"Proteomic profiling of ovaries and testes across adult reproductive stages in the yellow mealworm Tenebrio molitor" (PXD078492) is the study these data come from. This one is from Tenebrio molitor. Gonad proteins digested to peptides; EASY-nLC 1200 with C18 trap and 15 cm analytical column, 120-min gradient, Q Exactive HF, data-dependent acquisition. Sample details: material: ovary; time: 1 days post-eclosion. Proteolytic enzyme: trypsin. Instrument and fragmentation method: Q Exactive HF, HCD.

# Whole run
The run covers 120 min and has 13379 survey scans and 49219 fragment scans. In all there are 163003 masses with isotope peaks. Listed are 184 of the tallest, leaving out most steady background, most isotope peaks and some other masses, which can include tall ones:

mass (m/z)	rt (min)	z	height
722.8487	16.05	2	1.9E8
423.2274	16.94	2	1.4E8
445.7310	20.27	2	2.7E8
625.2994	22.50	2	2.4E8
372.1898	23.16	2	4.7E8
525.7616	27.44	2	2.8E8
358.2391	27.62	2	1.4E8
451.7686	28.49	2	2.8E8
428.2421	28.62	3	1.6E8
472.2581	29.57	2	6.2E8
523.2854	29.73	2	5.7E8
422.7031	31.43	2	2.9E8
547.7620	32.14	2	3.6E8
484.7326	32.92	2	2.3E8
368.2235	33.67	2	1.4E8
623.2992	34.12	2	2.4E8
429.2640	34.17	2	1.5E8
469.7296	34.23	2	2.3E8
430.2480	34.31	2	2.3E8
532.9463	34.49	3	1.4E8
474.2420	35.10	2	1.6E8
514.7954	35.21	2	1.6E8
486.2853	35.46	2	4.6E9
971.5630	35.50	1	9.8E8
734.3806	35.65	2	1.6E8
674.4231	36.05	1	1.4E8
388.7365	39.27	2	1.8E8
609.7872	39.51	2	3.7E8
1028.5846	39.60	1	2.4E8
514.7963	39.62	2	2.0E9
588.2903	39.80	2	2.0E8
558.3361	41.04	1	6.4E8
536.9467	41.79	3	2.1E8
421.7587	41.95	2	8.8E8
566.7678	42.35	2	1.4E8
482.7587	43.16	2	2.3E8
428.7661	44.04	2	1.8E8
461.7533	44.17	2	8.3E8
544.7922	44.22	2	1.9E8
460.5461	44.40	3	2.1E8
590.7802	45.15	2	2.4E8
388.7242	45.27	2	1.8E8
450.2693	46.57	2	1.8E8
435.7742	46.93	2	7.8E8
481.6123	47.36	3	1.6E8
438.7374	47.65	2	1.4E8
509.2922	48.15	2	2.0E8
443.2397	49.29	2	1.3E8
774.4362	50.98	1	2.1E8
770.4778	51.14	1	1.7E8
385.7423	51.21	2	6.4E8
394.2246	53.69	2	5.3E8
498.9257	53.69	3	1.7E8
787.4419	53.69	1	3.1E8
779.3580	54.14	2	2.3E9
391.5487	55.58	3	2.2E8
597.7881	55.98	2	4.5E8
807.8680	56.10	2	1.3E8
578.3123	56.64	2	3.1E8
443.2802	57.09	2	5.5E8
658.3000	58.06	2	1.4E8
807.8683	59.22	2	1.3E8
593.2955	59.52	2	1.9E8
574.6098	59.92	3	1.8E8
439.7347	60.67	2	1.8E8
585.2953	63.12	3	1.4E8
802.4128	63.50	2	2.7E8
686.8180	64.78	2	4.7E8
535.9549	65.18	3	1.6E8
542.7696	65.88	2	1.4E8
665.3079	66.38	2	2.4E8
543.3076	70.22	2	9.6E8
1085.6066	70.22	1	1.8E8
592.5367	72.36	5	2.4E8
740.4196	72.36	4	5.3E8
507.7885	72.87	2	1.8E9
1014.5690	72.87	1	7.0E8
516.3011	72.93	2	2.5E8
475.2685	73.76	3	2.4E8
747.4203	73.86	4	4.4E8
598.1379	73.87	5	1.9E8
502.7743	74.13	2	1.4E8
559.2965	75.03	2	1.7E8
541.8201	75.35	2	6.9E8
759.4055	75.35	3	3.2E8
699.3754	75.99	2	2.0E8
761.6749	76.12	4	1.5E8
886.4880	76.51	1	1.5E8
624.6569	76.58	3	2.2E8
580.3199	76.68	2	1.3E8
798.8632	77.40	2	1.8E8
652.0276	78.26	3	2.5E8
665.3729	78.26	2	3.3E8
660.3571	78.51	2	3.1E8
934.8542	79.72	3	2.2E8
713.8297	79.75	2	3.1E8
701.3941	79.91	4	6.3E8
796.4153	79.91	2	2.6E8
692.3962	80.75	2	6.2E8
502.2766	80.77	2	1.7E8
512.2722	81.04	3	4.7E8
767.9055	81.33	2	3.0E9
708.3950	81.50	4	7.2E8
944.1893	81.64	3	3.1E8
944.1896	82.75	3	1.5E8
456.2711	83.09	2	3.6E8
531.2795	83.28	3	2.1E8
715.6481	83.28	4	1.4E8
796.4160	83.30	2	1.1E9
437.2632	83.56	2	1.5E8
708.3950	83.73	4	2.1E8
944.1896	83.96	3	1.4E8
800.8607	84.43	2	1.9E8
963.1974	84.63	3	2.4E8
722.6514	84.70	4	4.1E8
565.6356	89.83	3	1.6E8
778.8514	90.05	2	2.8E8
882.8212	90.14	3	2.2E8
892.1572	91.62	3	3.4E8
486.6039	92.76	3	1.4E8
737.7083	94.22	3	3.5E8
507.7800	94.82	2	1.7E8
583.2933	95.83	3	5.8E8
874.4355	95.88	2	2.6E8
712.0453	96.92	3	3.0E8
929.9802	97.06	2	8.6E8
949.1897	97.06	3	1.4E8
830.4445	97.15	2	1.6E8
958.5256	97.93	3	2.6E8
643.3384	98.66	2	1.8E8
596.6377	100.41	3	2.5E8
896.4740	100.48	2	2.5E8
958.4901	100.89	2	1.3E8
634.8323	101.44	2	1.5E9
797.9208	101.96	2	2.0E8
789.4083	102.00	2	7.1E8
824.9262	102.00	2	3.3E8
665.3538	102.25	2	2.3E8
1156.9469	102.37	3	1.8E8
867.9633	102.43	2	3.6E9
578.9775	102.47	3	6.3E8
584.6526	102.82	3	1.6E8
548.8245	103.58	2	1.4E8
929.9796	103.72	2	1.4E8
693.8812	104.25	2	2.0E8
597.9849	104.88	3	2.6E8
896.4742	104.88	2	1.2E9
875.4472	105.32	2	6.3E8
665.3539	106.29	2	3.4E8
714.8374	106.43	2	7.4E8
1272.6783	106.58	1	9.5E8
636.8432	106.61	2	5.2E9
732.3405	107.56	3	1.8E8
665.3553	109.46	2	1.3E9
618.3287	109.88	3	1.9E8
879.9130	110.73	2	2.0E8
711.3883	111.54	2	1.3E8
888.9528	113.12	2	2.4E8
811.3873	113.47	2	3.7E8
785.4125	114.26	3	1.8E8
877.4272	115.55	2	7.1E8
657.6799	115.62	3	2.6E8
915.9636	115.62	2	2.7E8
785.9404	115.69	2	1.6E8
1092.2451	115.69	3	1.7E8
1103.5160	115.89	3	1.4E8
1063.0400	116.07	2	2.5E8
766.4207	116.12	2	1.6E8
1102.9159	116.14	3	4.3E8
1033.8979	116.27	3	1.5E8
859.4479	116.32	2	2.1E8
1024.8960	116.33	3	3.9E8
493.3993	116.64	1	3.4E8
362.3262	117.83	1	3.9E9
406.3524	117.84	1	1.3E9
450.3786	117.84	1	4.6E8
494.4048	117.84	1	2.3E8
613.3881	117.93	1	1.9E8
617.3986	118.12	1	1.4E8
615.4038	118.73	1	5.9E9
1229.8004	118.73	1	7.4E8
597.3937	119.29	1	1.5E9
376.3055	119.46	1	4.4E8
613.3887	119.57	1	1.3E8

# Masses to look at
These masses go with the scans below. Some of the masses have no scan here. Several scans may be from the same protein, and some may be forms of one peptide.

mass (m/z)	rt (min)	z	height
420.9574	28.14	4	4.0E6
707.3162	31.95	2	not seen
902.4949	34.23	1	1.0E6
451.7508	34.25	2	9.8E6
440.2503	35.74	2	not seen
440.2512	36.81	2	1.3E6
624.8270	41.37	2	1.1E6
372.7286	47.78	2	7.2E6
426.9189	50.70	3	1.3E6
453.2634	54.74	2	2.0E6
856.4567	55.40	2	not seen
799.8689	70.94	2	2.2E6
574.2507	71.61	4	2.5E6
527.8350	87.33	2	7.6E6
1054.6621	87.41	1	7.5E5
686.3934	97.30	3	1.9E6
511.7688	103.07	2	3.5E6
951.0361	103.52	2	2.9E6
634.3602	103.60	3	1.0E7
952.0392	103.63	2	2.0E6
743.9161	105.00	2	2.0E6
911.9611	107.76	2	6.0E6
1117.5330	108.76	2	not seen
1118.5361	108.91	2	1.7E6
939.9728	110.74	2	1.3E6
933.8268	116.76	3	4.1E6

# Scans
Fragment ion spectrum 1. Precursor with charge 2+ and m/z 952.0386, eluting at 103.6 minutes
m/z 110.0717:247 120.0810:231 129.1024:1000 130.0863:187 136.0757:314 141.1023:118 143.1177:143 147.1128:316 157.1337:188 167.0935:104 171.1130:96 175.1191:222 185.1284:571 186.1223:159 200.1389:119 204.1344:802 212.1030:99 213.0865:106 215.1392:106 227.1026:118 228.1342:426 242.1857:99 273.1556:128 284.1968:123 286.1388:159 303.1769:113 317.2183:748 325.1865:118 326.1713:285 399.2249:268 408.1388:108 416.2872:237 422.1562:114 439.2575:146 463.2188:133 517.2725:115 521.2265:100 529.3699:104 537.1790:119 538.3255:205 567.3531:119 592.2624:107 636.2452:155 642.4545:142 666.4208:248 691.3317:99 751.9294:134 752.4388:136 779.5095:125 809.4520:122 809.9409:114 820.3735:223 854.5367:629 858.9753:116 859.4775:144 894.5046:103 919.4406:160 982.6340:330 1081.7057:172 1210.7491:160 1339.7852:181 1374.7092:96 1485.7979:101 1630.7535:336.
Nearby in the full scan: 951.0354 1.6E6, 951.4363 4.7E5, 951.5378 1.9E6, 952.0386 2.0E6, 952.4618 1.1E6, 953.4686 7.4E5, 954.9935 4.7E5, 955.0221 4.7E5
Identified fragments:
129.1024	y1-H2O
204.1344	y2
317.2183	y3
854.5367	y8
185.1284	b2
982.6340	y9
147.1128	y1
136.0757	immonium Y
326.1713	internal PDI
399.2249	b4
416.2872	y4
820.3735	b7
538.3255	internal PDILV
157.1337	a2
130.0863	y1-NH3
1339.7852	y12
1081.7057	y10
919.4406	b8
1210.7491	y11
286.1388	internal AVD
186.1223	y2-H2O
439.2575	internal PDIL
859.4775	y15^2 M+1
143.1177	internal AV-CO
642.4545	y6
751.9294	y13^2
284.1968	b3
858.9753	y15^2
422.1562	internal YEE
408.1388	internal DYE
213.0865	internal PD
529.3699	y5
894.5046	y16^2
1485.7979	b13
521.2265	internal YEEV
691.3317	b6
171.1130	internal AV
Peptide call: LAVDYEEVKPDILVLGK at M+2
Chance of being right: 99%

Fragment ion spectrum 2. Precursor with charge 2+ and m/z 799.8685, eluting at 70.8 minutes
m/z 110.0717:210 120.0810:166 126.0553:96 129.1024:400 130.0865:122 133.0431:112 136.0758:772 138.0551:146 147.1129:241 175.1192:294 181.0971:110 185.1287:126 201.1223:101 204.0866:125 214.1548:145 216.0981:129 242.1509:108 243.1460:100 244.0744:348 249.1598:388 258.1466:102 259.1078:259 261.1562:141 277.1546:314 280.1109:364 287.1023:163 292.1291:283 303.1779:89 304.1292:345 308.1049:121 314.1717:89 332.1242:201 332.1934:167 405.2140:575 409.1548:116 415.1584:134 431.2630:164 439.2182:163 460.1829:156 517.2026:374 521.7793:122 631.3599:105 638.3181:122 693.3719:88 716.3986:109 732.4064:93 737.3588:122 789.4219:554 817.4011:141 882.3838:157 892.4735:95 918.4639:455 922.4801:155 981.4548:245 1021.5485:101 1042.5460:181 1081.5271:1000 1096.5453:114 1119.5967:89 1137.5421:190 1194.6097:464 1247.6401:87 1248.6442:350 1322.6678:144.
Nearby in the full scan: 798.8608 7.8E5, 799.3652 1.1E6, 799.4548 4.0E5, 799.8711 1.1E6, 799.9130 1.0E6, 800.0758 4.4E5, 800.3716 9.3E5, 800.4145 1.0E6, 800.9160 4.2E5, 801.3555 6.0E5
Identified fragments:
129.1024	y1-H2O
280.1109	a2
147.1129	y1
332.1934	y3
120.0810	immonium F
431.2630	y4
261.1562	y2
130.0865	y1-NH3
308.1049	b2
409.1548	b3
133.0431	a1
716.3986	y7
243.1460	y2-H2O
Peptide call: C(cam)FTTNC(cam)VDGIVANK
Chance of being right: 90%
Likely also present: IYQIYEGTSQIQR [z=2] - y1 175.1192, b2 277.1546, y2 303.1779, b3 405.2140, y6 732.4064, y7 789.4219, y8 918.4639, y9 1081.5271, y10 1194.6097, y11 1322.6678

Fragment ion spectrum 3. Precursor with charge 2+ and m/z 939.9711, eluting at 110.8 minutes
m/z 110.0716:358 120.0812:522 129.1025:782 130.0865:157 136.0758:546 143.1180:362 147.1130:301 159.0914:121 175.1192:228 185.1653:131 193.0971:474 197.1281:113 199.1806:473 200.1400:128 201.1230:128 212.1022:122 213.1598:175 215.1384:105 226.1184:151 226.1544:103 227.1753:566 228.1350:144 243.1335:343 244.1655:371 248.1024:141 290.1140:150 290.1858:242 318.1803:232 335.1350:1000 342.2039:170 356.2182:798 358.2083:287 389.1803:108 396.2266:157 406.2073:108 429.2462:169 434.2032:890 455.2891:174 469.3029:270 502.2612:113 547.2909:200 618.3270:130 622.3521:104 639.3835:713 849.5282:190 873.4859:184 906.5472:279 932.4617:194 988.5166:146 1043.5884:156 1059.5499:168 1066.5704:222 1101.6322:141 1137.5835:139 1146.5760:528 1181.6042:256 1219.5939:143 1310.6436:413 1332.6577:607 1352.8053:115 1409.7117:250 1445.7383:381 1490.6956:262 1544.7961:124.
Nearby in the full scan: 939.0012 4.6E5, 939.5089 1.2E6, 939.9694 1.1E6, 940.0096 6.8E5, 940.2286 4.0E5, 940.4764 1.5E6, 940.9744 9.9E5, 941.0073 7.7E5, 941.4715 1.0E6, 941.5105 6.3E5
Identified fragments:
335.1350	b2
434.2032	b3
1332.6577	y12
136.0758	immonium Y
1146.5760	y11
193.0971	a1
1445.7383	y13
175.1192	y1
547.2909	b4
873.4859	y8
1059.5499	y10
988.5166	y9
228.1350	internal GLG
1544.7961	y14
159.0914	immonium W
406.2073	a3
Peptide call: (cam)-YNVLWSADEIQTGLGR
Chance of being right: 70%

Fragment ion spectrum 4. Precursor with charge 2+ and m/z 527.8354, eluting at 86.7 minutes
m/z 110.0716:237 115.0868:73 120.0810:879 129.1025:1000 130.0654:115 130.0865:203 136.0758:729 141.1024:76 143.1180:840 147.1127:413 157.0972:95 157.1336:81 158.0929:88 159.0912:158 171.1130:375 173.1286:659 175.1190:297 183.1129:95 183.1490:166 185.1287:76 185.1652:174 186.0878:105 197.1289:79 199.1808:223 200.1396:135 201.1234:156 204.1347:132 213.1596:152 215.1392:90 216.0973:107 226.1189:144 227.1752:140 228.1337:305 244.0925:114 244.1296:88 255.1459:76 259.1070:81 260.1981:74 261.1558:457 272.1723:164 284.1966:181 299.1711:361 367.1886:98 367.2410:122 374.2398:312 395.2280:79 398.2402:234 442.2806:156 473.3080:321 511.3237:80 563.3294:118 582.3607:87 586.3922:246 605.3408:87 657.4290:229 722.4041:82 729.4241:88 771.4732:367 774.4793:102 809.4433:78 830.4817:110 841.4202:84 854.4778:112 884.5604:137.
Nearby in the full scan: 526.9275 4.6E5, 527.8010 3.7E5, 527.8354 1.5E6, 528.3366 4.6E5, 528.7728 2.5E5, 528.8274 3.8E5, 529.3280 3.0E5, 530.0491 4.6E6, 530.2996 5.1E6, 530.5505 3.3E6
Identified fragments:
129.1025	y1-H2O
143.1180	a2
261.1558	y2
147.1127	y1
171.1130	b2
771.4732	y7
299.1711	internal LNA
473.3080	y4
374.2398	y3
586.3922	y5
398.2402	b4
657.4290	y6
130.0865	y1-NH3
284.1966	b3
884.5604	y8
244.1296	y2-NH3
582.3607	b6
Peptide call: GLLNAIVINK
Chance of being right: 99%

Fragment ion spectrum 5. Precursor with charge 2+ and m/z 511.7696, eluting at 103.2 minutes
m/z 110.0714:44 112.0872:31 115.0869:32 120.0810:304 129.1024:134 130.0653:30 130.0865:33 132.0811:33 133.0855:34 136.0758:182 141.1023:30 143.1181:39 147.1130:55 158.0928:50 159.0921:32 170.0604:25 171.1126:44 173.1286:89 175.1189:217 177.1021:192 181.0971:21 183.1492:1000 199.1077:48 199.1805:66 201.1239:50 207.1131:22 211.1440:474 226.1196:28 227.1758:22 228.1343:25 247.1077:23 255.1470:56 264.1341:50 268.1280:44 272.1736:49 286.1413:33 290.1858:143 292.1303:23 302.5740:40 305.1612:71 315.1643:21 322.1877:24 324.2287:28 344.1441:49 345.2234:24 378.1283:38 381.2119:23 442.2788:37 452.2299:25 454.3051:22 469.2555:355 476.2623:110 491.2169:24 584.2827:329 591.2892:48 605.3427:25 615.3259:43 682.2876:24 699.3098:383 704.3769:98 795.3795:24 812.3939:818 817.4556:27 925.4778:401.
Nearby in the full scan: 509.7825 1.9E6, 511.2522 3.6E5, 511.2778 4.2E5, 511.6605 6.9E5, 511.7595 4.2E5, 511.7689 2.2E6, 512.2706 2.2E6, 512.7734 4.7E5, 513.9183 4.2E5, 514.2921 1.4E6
Identified fragments:
183.1492	a2
812.3939	y6
211.1440	b2
925.4778	y7
699.3098	y5
469.2555	y3
584.2827	y4
120.0810	immonium F
175.1189	y1
305.1612	y2-NH3
199.1805	internal LI-CO
158.0928	y1-NH3
344.1441	internal IDD
378.1283	internal DDF
112.0872	immonium R-NH3
324.2287	b3
452.2299	y3-NH3
491.2169	internal IDDF
322.1877	y2
682.2876	y5-NH3
227.1758	internal LI
Peptide call: PLIDDFFR
Chance of being right: 99%

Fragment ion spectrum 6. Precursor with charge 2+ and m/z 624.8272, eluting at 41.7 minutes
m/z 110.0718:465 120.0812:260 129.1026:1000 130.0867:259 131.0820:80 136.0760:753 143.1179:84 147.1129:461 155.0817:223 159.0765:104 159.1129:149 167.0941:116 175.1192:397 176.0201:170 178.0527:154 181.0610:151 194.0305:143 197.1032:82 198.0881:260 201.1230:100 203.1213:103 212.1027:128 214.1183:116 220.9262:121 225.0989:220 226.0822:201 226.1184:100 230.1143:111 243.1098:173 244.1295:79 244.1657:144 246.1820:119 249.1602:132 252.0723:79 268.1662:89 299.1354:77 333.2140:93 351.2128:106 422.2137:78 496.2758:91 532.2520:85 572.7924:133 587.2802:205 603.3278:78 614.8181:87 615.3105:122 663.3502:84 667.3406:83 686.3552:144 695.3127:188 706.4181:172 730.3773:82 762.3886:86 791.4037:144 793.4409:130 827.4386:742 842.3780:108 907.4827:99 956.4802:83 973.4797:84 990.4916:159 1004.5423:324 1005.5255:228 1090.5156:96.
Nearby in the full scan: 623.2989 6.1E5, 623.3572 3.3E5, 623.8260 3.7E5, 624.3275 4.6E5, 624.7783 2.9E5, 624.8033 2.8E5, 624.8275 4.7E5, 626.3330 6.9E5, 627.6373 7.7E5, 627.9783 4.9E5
Identified fragments:
129.1026	y1-H2O
136.0760	immonium Y
147.1129	y1
1004.5423	y9
130.0867	y1-NH3
225.0989	b2-H2O
226.0822	b2-NH3
243.1098	b2
706.4181	y6
793.4409	y7
615.3105	prec-NH3^2
246.1820	y2
907.4827	y8
333.2140	y3
496.2758	y4
614.8181	prec-H2O^2
299.1354	internal PNS
Peptide call: QNPNSPLYSVK at M+2
Chance of being right: 99%

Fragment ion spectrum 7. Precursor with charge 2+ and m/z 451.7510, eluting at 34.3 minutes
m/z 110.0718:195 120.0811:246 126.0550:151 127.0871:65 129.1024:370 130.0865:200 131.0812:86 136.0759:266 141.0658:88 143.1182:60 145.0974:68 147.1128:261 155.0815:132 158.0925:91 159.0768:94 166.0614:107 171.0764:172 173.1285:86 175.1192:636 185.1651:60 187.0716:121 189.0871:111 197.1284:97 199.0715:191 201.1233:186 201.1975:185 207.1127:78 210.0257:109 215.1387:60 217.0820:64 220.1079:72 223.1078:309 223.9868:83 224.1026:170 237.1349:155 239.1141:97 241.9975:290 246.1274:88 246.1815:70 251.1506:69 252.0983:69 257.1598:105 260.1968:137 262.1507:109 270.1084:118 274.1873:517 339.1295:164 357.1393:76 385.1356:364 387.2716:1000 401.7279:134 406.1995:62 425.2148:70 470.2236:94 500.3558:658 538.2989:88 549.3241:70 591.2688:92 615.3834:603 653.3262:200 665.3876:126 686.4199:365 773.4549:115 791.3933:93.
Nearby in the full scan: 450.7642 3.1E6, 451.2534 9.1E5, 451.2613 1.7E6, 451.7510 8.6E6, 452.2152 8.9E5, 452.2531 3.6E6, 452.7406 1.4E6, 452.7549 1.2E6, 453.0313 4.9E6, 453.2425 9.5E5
Identified fragments:
387.2716	y3
500.3558	y4
175.1192	y1
615.3834	y5
274.1873	y2
686.4199	y6
385.1356	b4-H2O
199.0715	b2-H2O
187.0716	internal AD
270.1084	b3-H2O
773.4549	y7
189.0871	a2
257.1598	y2-NH3
159.0768	internal SA
158.0925	y1-NH3
141.0658	internal SA-H2O
131.0812	internal SA-CO
217.0820	b2
Peptide call: ESADIIVR
Chance of being right: 99%

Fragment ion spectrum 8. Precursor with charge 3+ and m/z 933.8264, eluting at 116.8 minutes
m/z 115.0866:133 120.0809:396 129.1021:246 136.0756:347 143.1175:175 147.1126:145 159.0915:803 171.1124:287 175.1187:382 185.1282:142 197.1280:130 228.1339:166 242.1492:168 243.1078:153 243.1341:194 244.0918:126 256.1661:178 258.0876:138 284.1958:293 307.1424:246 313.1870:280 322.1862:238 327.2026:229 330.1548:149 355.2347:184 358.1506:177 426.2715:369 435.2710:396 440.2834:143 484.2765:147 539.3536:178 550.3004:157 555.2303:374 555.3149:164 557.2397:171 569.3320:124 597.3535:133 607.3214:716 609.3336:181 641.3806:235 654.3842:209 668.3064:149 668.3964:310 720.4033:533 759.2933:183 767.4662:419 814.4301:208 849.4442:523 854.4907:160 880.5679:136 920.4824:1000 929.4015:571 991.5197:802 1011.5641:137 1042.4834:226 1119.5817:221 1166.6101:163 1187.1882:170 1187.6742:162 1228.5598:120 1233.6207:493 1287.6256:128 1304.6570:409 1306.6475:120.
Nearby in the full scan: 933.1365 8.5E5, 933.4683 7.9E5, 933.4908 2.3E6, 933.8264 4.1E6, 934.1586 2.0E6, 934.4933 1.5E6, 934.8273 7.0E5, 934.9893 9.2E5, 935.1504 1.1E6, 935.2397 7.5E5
Identified fragments:
920.4824	y8
991.5197	y9
607.3214	y5
720.4033	y6
849.4442	y7
1233.6207	y11
767.4662	b8
1304.6570	y12
120.0809	immonium F
435.2710	y3
175.1187	y1
426.2715	b5
668.3964	b7
284.1958	b3
171.1124	b2
322.1862	y2
327.2026	internal AIAA
1119.5817	y10
243.1341	internal LE
355.2347	b4
539.3536	b6
256.1661	internal AIA
143.1175	a2
228.1339	internal NL
550.3004	y4
243.1078	internal NQ
185.1282	internal AI
1287.6256	y12-NH3
244.0918	internal EN
Peptide call: VAIAALEVLEEENLANQAAELGDIFR at M+1
Chance of being right: 99%

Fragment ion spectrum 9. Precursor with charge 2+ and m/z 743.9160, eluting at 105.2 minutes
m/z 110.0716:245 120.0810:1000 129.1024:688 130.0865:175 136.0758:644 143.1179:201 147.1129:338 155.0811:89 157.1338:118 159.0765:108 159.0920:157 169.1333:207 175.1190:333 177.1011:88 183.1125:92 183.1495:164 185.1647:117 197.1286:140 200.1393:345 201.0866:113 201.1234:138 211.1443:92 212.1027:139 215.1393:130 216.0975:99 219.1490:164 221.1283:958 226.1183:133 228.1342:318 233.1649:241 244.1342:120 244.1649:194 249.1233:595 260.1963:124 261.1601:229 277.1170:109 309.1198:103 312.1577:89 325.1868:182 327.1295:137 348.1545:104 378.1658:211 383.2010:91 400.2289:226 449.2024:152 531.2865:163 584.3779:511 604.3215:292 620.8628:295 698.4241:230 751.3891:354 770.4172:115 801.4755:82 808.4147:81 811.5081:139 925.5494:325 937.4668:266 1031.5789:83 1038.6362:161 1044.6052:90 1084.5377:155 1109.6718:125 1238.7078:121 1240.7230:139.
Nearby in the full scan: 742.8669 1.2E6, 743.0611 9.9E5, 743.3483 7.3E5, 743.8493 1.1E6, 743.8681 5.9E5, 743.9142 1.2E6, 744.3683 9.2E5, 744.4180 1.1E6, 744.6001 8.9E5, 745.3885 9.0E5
Identified fragments:
120.0810	immonium F
221.1283	a2
129.1024	y1-H2O
249.1233	b2
584.3779	y5
147.1129	y1
925.5494	y8
698.4241	y6
378.1658	b3
325.1868	internal LNP
130.0865	y1-NH3
1038.6362	y9
449.2024	b4
811.5081	y7
1109.6718	y10
260.1963	y2
1238.7078	y11
348.1545	internal FEA
Peptide call: TFEALNLNPNLLK
Chance of being right: 99%

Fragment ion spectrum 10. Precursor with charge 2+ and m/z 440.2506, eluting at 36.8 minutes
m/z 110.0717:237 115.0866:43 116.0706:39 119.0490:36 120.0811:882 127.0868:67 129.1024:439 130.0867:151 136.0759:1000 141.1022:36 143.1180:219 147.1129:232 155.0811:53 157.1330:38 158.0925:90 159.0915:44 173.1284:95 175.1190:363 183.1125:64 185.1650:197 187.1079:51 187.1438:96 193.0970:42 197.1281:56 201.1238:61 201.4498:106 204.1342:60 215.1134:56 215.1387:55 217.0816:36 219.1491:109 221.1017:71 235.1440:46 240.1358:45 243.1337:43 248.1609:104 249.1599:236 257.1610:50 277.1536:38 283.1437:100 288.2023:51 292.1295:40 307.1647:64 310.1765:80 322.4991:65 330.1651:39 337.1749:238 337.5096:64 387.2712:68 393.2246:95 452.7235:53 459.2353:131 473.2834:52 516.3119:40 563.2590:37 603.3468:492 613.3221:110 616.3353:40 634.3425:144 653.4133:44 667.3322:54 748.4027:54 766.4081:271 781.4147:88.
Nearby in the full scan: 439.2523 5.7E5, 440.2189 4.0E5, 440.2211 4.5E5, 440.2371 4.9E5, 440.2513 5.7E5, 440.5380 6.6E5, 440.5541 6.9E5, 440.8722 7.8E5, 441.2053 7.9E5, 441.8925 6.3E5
Identified fragments:
136.0759	immonium Y
603.3468	y5
175.1190	y1
766.4081	y6
249.1599	a2
158.0925	y1-NH3
387.2712	y3
748.4027	y6-H2O
257.1610	y2-NH3
516.3119	y4
330.1651	internal SEI
277.1536	b2
Peptide call: IYSEIVR
Chance of being right: 85%

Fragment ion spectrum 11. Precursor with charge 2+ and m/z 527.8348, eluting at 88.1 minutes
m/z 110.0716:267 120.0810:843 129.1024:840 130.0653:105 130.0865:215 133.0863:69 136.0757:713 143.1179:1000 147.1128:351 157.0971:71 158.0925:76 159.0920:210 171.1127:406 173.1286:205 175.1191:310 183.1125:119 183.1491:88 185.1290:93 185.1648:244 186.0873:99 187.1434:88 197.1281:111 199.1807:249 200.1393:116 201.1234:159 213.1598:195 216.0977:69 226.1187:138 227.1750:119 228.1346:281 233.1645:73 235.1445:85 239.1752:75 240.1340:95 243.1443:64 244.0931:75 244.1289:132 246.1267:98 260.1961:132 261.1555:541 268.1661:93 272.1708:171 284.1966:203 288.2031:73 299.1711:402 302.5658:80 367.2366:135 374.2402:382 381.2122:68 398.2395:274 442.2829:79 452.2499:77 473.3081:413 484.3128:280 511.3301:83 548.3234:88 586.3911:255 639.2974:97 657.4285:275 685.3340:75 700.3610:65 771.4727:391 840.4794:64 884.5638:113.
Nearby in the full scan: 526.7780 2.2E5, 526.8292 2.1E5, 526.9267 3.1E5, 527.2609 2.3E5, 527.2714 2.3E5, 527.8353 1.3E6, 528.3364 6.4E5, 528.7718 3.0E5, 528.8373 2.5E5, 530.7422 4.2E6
Same precursor as scan 4. Recurring here: scan 4's y1, y2, y3, y4, y5, y6, y7 and y8.
Identified fragments:
143.1179	a2
129.1024	y1-H2O
261.1555	y2
473.3081	y4
171.1127	b2
299.1711	internal LNA
771.4727	y7
374.2402	y3
147.1128	y1
657.4285	y6
398.2395	b4
586.3911	y5
130.0865	y1-NH3
284.1966	b3
244.1289	y2-NH3
884.5638	y8
452.2499	b5-NH3
381.2122	b4-NH3
243.1443	y2-H2O
Peptide call: GLLNAIVINK
Chance of being right: 99%

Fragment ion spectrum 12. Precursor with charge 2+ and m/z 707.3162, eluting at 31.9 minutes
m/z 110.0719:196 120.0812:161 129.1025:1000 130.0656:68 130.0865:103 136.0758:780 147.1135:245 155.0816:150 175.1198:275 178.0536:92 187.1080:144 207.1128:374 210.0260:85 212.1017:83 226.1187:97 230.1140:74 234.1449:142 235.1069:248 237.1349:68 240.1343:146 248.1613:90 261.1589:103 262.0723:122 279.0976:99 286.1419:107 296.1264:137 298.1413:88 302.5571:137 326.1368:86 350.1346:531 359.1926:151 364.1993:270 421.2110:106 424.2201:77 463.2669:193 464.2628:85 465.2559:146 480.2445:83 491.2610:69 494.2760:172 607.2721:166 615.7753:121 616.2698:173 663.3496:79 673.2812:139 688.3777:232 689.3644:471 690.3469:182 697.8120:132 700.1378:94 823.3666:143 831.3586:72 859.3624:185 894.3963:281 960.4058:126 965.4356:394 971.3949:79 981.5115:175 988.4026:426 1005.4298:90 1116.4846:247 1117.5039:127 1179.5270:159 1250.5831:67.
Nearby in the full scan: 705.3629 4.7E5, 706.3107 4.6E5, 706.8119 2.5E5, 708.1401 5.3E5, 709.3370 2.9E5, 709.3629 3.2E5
Identified fragments:
129.1025	y1-H2O
136.0758	immonium Y
350.1346	b3
965.4356	y9
207.1128	a2
894.3963	y8
235.1069	b2
147.1135	y1
1179.5270	y11
823.3666	y7
234.1449	y2
286.1419	internal ADV
130.0865	y1-NH3
1250.5831	y12
Peptide call: YADVAAC(cam)NSEVSK
Chance of being right: 90%

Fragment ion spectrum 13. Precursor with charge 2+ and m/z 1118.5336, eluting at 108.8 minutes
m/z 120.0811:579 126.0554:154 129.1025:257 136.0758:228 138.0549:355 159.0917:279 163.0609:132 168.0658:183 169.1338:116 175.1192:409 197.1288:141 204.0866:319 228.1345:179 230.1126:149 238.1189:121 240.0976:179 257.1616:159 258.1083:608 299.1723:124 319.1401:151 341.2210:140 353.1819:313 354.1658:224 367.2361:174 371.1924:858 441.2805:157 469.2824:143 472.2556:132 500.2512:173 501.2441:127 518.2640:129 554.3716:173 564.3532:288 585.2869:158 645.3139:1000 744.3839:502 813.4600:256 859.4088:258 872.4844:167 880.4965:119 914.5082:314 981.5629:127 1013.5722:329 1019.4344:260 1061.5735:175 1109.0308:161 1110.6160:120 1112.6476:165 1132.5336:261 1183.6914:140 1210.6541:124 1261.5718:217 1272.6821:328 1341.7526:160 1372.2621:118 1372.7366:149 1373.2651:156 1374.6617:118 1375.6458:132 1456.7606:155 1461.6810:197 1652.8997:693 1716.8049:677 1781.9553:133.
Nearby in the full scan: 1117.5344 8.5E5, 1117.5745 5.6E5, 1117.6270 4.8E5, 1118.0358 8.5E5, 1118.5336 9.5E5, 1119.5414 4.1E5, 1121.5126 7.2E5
Identified fragments:
645.3139	y5
371.1924	b3
1716.8049	y15
258.1083	b2
120.0811	immonium F
744.3839	y6
175.1192	y1
353.1819	b3-H2O
1132.5336	y9
1019.4344	y8
859.4088	y7
354.1658	b3-NH3
1261.5718	y10
1461.6810	y12
240.0976	b2-H2O
500.2512	b4-H2O
1109.0308	prec-NH3^2
257.1616	y2-NH3
585.2869	internal PSASLE
230.1126	a2
197.1288	internal VP
1375.6458	b12
518.2640	b4
1374.6617	y11
169.1338	internal VP-CO
Peptide call: QELFPSASLELC(cam)DVPC(cam)NVR at M+2
Chance of being right: 99%

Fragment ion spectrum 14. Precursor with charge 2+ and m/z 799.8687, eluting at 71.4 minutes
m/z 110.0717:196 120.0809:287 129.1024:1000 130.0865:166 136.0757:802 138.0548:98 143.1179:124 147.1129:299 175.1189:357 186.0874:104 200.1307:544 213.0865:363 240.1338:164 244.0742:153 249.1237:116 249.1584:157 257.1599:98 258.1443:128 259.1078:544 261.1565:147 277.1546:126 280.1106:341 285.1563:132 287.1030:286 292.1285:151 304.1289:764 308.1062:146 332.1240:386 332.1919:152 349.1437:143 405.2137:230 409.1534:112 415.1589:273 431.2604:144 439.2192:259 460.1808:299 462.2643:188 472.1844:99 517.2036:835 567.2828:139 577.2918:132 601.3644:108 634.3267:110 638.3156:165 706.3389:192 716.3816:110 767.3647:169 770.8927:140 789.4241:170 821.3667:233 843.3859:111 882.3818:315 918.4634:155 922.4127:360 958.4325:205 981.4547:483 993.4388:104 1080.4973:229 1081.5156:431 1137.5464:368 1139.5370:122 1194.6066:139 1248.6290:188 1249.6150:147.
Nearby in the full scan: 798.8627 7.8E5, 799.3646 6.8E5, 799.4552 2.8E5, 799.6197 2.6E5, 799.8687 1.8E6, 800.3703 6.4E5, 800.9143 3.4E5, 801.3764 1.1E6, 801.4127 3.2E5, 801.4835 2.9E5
Same precursor as scan 2. The peaks in common include that scan's b2, b3, y1, y2, y3 and y4.
Identified fragments:
129.1024	y1-H2O
280.1106	a2
147.1129	y1
120.0809	immonium F
130.0865	y1-NH3
332.1919	y3
261.1565	y2
308.1062	b2
431.2604	y4
409.1534	b3
601.3644	y6
Peptide call: C(cam)FTTNC(cam)VDGIVANK
Chance of being right: 90%

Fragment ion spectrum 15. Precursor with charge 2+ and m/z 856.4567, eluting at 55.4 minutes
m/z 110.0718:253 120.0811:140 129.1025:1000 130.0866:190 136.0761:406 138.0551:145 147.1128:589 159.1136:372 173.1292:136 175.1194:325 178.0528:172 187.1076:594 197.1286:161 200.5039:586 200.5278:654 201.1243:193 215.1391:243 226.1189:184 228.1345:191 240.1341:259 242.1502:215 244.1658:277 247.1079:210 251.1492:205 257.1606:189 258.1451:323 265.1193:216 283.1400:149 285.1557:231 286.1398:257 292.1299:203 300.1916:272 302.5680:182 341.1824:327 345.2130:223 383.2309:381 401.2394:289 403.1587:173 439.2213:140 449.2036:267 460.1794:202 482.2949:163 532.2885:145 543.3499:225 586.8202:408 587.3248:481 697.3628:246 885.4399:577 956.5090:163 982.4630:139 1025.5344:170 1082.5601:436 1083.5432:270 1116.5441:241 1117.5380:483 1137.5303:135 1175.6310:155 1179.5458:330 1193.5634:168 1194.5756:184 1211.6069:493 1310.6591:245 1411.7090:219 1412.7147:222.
Identified fragments: no assignments
Peptide call: no confident match

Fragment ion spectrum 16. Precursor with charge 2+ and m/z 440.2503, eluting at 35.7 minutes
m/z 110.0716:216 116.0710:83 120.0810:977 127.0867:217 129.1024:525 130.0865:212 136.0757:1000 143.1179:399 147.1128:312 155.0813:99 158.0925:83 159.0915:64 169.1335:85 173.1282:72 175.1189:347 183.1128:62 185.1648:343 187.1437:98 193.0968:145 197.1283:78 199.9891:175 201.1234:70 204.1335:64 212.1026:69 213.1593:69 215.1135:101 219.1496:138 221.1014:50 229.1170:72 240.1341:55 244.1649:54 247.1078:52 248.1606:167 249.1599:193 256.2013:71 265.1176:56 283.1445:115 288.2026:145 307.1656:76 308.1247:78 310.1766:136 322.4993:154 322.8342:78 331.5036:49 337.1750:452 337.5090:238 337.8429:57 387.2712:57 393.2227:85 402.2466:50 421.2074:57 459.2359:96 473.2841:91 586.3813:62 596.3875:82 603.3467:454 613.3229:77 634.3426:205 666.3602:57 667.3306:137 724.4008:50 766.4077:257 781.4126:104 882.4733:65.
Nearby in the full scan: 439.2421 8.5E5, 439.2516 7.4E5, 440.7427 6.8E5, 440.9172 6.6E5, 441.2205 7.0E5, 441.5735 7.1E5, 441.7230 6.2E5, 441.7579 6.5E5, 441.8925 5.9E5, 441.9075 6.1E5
Same precursor as scan 10. Shared peaks include scan 10's y1, y3, y5 and y6.
Identified fragments:
136.0757	immonium Y
603.3467	y5
175.1189	y1
766.4077	y6
249.1599	a2
158.0925	y1-NH3
387.2712	y3
Peptide call: IYSEIVR
Chance of being right: 65%
Not ruled out: IVDNKYK - 5%

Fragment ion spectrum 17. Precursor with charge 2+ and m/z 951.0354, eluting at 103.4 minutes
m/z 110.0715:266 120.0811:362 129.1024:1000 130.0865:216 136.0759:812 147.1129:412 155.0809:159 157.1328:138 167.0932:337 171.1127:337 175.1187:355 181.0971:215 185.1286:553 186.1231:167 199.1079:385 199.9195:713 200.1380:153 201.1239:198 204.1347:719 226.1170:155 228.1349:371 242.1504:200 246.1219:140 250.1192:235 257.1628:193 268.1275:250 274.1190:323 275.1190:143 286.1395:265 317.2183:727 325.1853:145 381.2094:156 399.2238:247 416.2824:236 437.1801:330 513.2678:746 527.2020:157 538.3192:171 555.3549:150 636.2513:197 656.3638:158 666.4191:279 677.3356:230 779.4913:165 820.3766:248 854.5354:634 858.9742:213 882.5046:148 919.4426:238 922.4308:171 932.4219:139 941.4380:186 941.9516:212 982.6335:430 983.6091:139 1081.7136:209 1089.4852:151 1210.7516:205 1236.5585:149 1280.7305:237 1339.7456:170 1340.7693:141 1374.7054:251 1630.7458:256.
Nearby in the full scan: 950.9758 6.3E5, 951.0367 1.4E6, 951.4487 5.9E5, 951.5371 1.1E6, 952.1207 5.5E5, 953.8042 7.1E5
Identified fragments:
129.1024	y1-H2O
136.0759	immonium Y
317.2183	y3
204.1347	y2
854.5354	y8
185.1286	b2
982.6335	y9
147.1129	y1
286.1395	internal AVD
820.3766	b7
399.2238	b4
919.4426	b8
416.2824	y4
130.0865	y1-NH3
858.9742	y15^2
1210.7516	y11
186.1231	y2-H2O
381.2094	b4-H2O
157.1328	a2
Peptide call: LAVDYEEVKPDILVLGK
Chance of being right: 99%

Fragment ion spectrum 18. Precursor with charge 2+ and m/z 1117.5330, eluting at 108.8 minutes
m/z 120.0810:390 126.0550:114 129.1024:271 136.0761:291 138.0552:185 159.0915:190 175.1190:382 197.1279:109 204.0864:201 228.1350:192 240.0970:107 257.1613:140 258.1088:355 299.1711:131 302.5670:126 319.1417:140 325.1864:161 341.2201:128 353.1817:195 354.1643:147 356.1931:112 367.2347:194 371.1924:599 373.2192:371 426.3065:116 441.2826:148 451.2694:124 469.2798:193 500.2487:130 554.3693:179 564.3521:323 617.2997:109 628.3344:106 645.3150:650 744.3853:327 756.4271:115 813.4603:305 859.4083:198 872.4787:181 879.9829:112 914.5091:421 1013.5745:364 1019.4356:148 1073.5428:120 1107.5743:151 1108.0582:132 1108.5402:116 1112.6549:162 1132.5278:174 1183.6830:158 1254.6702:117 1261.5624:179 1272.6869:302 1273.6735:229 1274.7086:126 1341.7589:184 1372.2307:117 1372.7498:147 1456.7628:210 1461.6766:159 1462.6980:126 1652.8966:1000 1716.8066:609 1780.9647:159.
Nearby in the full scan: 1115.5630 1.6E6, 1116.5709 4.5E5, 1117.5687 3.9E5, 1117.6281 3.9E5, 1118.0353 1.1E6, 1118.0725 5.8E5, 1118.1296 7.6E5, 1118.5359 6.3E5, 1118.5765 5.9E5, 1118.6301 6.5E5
Identified fragments:
645.3150	y5
1716.8066	y15
371.1924	b3
120.0810	immonium F
175.1190	y1
258.1088	b2
744.3853	y6
859.4083	y7
353.1817	b3-H2O
1261.5624	y10
1132.5278	y9
1461.6766	y12
1019.4356	y8
354.1643	b3-NH3
257.1613	y2-NH3
500.2487	b4-H2O
1108.5402	prec-H2O^2
240.0970	b2-H2O
Peptide call: QELFPSASLELC(cam)DVPC(cam)NVR
Chance of being right: 99%

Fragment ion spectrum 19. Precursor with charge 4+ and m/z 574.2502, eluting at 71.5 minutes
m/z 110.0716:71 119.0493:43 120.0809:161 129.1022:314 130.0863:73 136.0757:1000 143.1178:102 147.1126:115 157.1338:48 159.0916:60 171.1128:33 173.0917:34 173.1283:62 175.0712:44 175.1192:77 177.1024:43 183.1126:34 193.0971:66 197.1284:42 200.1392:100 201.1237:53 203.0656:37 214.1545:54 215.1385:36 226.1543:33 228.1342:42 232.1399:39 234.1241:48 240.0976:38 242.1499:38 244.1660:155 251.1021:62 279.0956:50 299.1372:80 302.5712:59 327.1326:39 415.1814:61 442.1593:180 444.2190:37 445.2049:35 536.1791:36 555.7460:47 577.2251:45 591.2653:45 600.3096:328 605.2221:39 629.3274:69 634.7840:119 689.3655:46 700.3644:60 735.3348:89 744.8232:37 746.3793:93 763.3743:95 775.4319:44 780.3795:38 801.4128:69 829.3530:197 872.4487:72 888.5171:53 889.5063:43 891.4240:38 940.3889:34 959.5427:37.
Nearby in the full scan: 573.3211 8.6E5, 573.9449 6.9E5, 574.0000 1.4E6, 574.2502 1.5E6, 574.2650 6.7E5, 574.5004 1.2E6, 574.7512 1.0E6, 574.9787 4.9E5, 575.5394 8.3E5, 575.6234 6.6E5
Identified fragments:
136.0757	immonium Y
129.1022	y1-H2O
442.1593	b3
120.0809	immonium F
244.1660	y2
634.7840	y11^2
147.1126	y1
735.3348	y6
299.1372	a2
130.0863	y1-NH3
110.0716	immonium H
251.1021	internal YS
173.1283	internal LS-CO
201.1237	internal LS
279.0956	internal YD
555.7460	y9^2
577.2251	a4
591.2653	y10^2
605.2221	b4
327.1326	b2
744.8232	y13^2
183.1126	internal LS-H2O
226.1543	y2-H2O
Peptide call: YYDYLSGYSANNFGHC(cam)HPK at M+1
Chance of being right: 99%

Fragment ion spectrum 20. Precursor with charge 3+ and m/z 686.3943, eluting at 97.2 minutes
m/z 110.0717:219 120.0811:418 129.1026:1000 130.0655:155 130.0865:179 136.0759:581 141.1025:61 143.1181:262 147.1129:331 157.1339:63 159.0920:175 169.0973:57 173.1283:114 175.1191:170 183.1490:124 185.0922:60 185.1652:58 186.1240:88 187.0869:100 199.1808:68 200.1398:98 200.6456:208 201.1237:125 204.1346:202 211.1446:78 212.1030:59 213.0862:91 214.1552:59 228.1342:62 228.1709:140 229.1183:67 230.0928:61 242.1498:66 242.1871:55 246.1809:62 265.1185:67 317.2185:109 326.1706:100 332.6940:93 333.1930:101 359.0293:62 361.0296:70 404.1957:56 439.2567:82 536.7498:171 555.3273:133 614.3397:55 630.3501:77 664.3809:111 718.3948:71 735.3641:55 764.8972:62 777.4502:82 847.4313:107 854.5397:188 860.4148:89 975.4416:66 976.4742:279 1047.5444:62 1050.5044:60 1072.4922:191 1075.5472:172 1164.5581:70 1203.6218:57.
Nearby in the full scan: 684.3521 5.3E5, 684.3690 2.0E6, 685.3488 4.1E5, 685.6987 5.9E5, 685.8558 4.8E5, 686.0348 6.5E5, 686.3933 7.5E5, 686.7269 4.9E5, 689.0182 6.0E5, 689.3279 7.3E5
Compared with scan 17, the neutral mass is about 156.10 Da heavier. Recurring here: scan 17's y1, y2, y3 and y8. Moved by the same mass: scan 17's b4 to 555.3273 (b5 here), b7 to 976.4742 (b8 here), b8 to 1075.5472 (b9 here).
Identified fragments:
129.1026	y1-H2O
136.0759	immonium Y
147.1129	y1
976.4742	b8
204.1346	y2
854.5397	y8
130.0865	y1-NH3
1075.5472	b9
555.3273	b5
317.2185	y3
847.4313	b7
326.1706	internal PDI
186.1240	y2-H2O
439.2567	internal PDIL
718.3948	b6
764.8972	b13^2
1047.5444	a9
1203.6218	b10
Peptide call: RLAVDYEEVKPDILVLGK
Chance of being right: 99%

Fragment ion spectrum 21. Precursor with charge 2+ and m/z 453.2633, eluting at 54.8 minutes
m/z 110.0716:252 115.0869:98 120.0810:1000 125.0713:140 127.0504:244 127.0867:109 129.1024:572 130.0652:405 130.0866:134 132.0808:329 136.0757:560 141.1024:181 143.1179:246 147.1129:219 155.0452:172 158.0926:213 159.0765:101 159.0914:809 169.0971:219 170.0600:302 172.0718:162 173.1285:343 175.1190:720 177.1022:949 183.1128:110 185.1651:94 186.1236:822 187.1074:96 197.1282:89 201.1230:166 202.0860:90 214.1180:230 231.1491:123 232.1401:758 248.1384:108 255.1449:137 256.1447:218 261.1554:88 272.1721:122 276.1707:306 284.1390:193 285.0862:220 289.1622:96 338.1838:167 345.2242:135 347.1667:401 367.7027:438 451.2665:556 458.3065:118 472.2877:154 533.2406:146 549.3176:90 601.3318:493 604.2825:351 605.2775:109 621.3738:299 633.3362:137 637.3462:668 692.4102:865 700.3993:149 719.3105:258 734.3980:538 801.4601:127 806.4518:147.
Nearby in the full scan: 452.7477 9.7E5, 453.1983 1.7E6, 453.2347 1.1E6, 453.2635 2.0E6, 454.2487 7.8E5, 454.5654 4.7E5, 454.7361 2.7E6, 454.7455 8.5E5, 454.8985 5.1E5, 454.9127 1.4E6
Identified fragments:
692.4102	y6
186.1236	a2
175.1190	y1
136.0757	immonium Y
621.3738	y5
214.1180	b2
158.0926	y1-NH3
345.2242	y3
458.3065	y4
Peptide call: NVAYIGLR
Chance of being right: 99%

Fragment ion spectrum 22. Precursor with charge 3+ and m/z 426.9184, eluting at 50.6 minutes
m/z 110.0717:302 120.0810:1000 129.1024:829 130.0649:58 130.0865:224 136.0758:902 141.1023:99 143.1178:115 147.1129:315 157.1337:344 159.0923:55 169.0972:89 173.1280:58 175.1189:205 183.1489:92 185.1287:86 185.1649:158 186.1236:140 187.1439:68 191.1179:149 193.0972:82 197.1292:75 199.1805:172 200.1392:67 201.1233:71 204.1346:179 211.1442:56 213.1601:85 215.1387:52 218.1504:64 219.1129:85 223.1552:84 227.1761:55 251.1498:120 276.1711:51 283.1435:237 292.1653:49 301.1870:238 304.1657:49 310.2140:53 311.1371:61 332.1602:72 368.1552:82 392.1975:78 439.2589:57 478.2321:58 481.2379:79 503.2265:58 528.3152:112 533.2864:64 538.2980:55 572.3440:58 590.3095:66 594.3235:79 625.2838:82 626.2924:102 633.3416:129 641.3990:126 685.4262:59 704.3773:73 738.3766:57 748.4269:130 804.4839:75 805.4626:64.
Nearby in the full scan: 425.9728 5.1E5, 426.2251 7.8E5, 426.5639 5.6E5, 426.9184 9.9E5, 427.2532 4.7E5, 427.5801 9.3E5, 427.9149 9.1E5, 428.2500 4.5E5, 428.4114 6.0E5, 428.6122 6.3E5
Identified fragments:
129.1024	y1-H2O
147.1129	y1
110.0717	immonium H
301.1870	y3
130.0865	y1-NH3
204.1346	y2
186.1236	y2-H2O
594.3235	b5
481.2379	b4
197.1292	b2-H2O
187.1439	a2
685.4262	y7
572.3440	y6
439.2589	b8^2
215.1387	b2
Peptide call: ITEHIIIGTPGK
Chance of being right: 50%
Not ruled out: LTEHIIIGTPGK - 50%

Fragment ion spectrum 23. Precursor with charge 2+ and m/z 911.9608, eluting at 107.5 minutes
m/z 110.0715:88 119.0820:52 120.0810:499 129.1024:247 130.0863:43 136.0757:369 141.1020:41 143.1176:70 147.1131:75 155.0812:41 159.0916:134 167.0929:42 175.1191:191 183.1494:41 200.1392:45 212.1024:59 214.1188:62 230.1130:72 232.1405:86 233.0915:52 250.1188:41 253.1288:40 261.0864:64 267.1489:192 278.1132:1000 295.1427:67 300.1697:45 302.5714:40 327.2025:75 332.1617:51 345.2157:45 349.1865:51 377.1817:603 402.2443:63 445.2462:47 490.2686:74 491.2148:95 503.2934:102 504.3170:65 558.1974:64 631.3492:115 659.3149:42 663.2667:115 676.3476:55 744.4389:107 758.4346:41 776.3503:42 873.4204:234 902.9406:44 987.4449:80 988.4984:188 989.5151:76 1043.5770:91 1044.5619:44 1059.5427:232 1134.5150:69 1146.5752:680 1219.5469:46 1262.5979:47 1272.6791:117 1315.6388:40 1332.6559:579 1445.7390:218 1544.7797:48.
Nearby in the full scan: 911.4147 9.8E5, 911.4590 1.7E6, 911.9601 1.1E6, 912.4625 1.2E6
Identified fragments:
278.1132	b2
1146.5752	y11
377.1817	b3
1332.6559	y12
136.0757	immonium Y
1059.5427	y10
1445.7390	y13
175.1191	y1
988.4984	y9
159.0916	immonium W
631.3492	y6
744.4389	y7
503.2934	y5
232.1405	y2
327.2025	internal NVL
490.2686	b4
230.1130	internal QT
261.0864	b2-NH3
402.2443	y4
214.1188	internal NV
212.1024	internal QT-H2O
676.3476	b5
349.1865	a3
300.1697	internal LW
902.9406	prec-NH3^2
659.3149	b5-NH3
250.1188	a2
1315.6388	y12-NH3
Peptide call: YNVLWSADEIQTGLGR at M+1
Chance of being right: 99%

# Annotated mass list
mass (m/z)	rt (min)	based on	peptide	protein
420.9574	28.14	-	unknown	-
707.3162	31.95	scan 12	YADVAAC(cam)NSEVSK	Arginase (A0A8J6HE41)
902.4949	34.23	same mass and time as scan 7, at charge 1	ESADIIVR	Ornithine aminotransferase (A0A8J6H9W9)
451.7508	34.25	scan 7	ESADIIVR	Ornithine aminotransferase (A0A8J6H9W9)
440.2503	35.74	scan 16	IYSEIVR (uncertain)	Cadherin domain-containing protein (A0A8J6HHH4), if the peptide is right
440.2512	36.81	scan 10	IYSEIVR	Cadherin domain-containing protein (A0A8J6HHH4)
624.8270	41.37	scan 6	QNPNSPLYSVK at M+2	RNA helicase (A0A8J6H5H0)
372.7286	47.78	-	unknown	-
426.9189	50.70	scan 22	ITEHIIIGTPGK (I or L uncertain)	RNA helicase (A0A8J6H5H0)
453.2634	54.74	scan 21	NVAYIGLR	Arginase (A0A8J6HE41)
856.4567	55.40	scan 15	unknown	-
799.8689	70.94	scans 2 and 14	C(cam)FTTNC(cam)VDGIVANK	Arginase (A0A8J6HE41)
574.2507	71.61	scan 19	YYDYLSGYSANNFGHC(cam)HPK at M+1	Ornithine aminotransferase (A0A8J6H9W9)
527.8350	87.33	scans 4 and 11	GLLNAIVINK	Ornithine aminotransferase (A0A8J6H9W9)
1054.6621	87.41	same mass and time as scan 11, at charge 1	GLLNAIVINK	Ornithine aminotransferase (A0A8J6H9W9)
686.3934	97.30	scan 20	RLAVDYEEVKPDILVLGK	Ornithine aminotransferase (A0A8J6H9W9)
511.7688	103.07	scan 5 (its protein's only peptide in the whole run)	PLIDDFFR	SHSP domain-containing protein (A0A8J6HVN5) (rests on one peptide)
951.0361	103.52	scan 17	LAVDYEEVKPDILVLGK	Ornithine aminotransferase (A0A8J6H9W9)
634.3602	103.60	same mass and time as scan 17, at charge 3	LAVDYEEVKPDILVLGK	Ornithine aminotransferase (A0A8J6H9W9)
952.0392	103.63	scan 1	LAVDYEEVKPDILVLGK at M+2	Ornithine aminotransferase (A0A8J6H9W9)
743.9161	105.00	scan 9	TFEALNLNPNLLK	RNA helicase (A0A8J6H5H0)
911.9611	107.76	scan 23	YNVLWSADEIQTGLGR at M+1	Ornithine aminotransferase (A0A8J6H9W9)
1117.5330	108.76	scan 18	QELFPSASLELC(cam)DVPC(cam)NVR	Cadherin domain-containing protein (A0A8J6HHH4)
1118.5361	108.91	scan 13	QELFPSASLELC(cam)DVPC(cam)NVR at M+2	Cadherin domain-containing protein (A0A8J6HHH4)
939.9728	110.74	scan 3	(cam)-YNVLWSADEIQTGLGR (uncertain)	Ornithine aminotransferase (A0A8J6H9W9), if the peptide is right
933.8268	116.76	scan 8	VAIAALEVLEEENLANQAAELGDIFR at M+1	Ornithine aminotransferase (A0A8J6H9W9)

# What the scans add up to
- Scans 1, 4, 7, 8, 11, 17, 19, 20 and 23: 7 peptides of Ornithine aminotransferase (GEV33_012668, A0A8J6H9W9). These scans cover residues 69-87, 247-262, 266-283, 323-348, 367-376 and 418-425 of its 435 residues. Scan 3 may belong here too.
- Scans 2, 12, 14 and 21: 3 peptides of Arginase (GEV33_009950, A0A8J6HE41). These scans cover residues 416-429, 587-599 and 691-698 of its 1798 residues.
- Scans 6, 9 and 22: 3 peptides of RNA helicase (GEV33_014488, A0A8J6H5H0). These scans cover residues 92-115 and 219-230 of its 489 residues.
- Scans 10, 13 and 18: 2 peptides of Cadherin domain-containing protein (GEV33_007930, A0A8J6HHH4). These scans cover residues 75-81 and 218-236 of its 419 residues. Scan 16 may belong here too.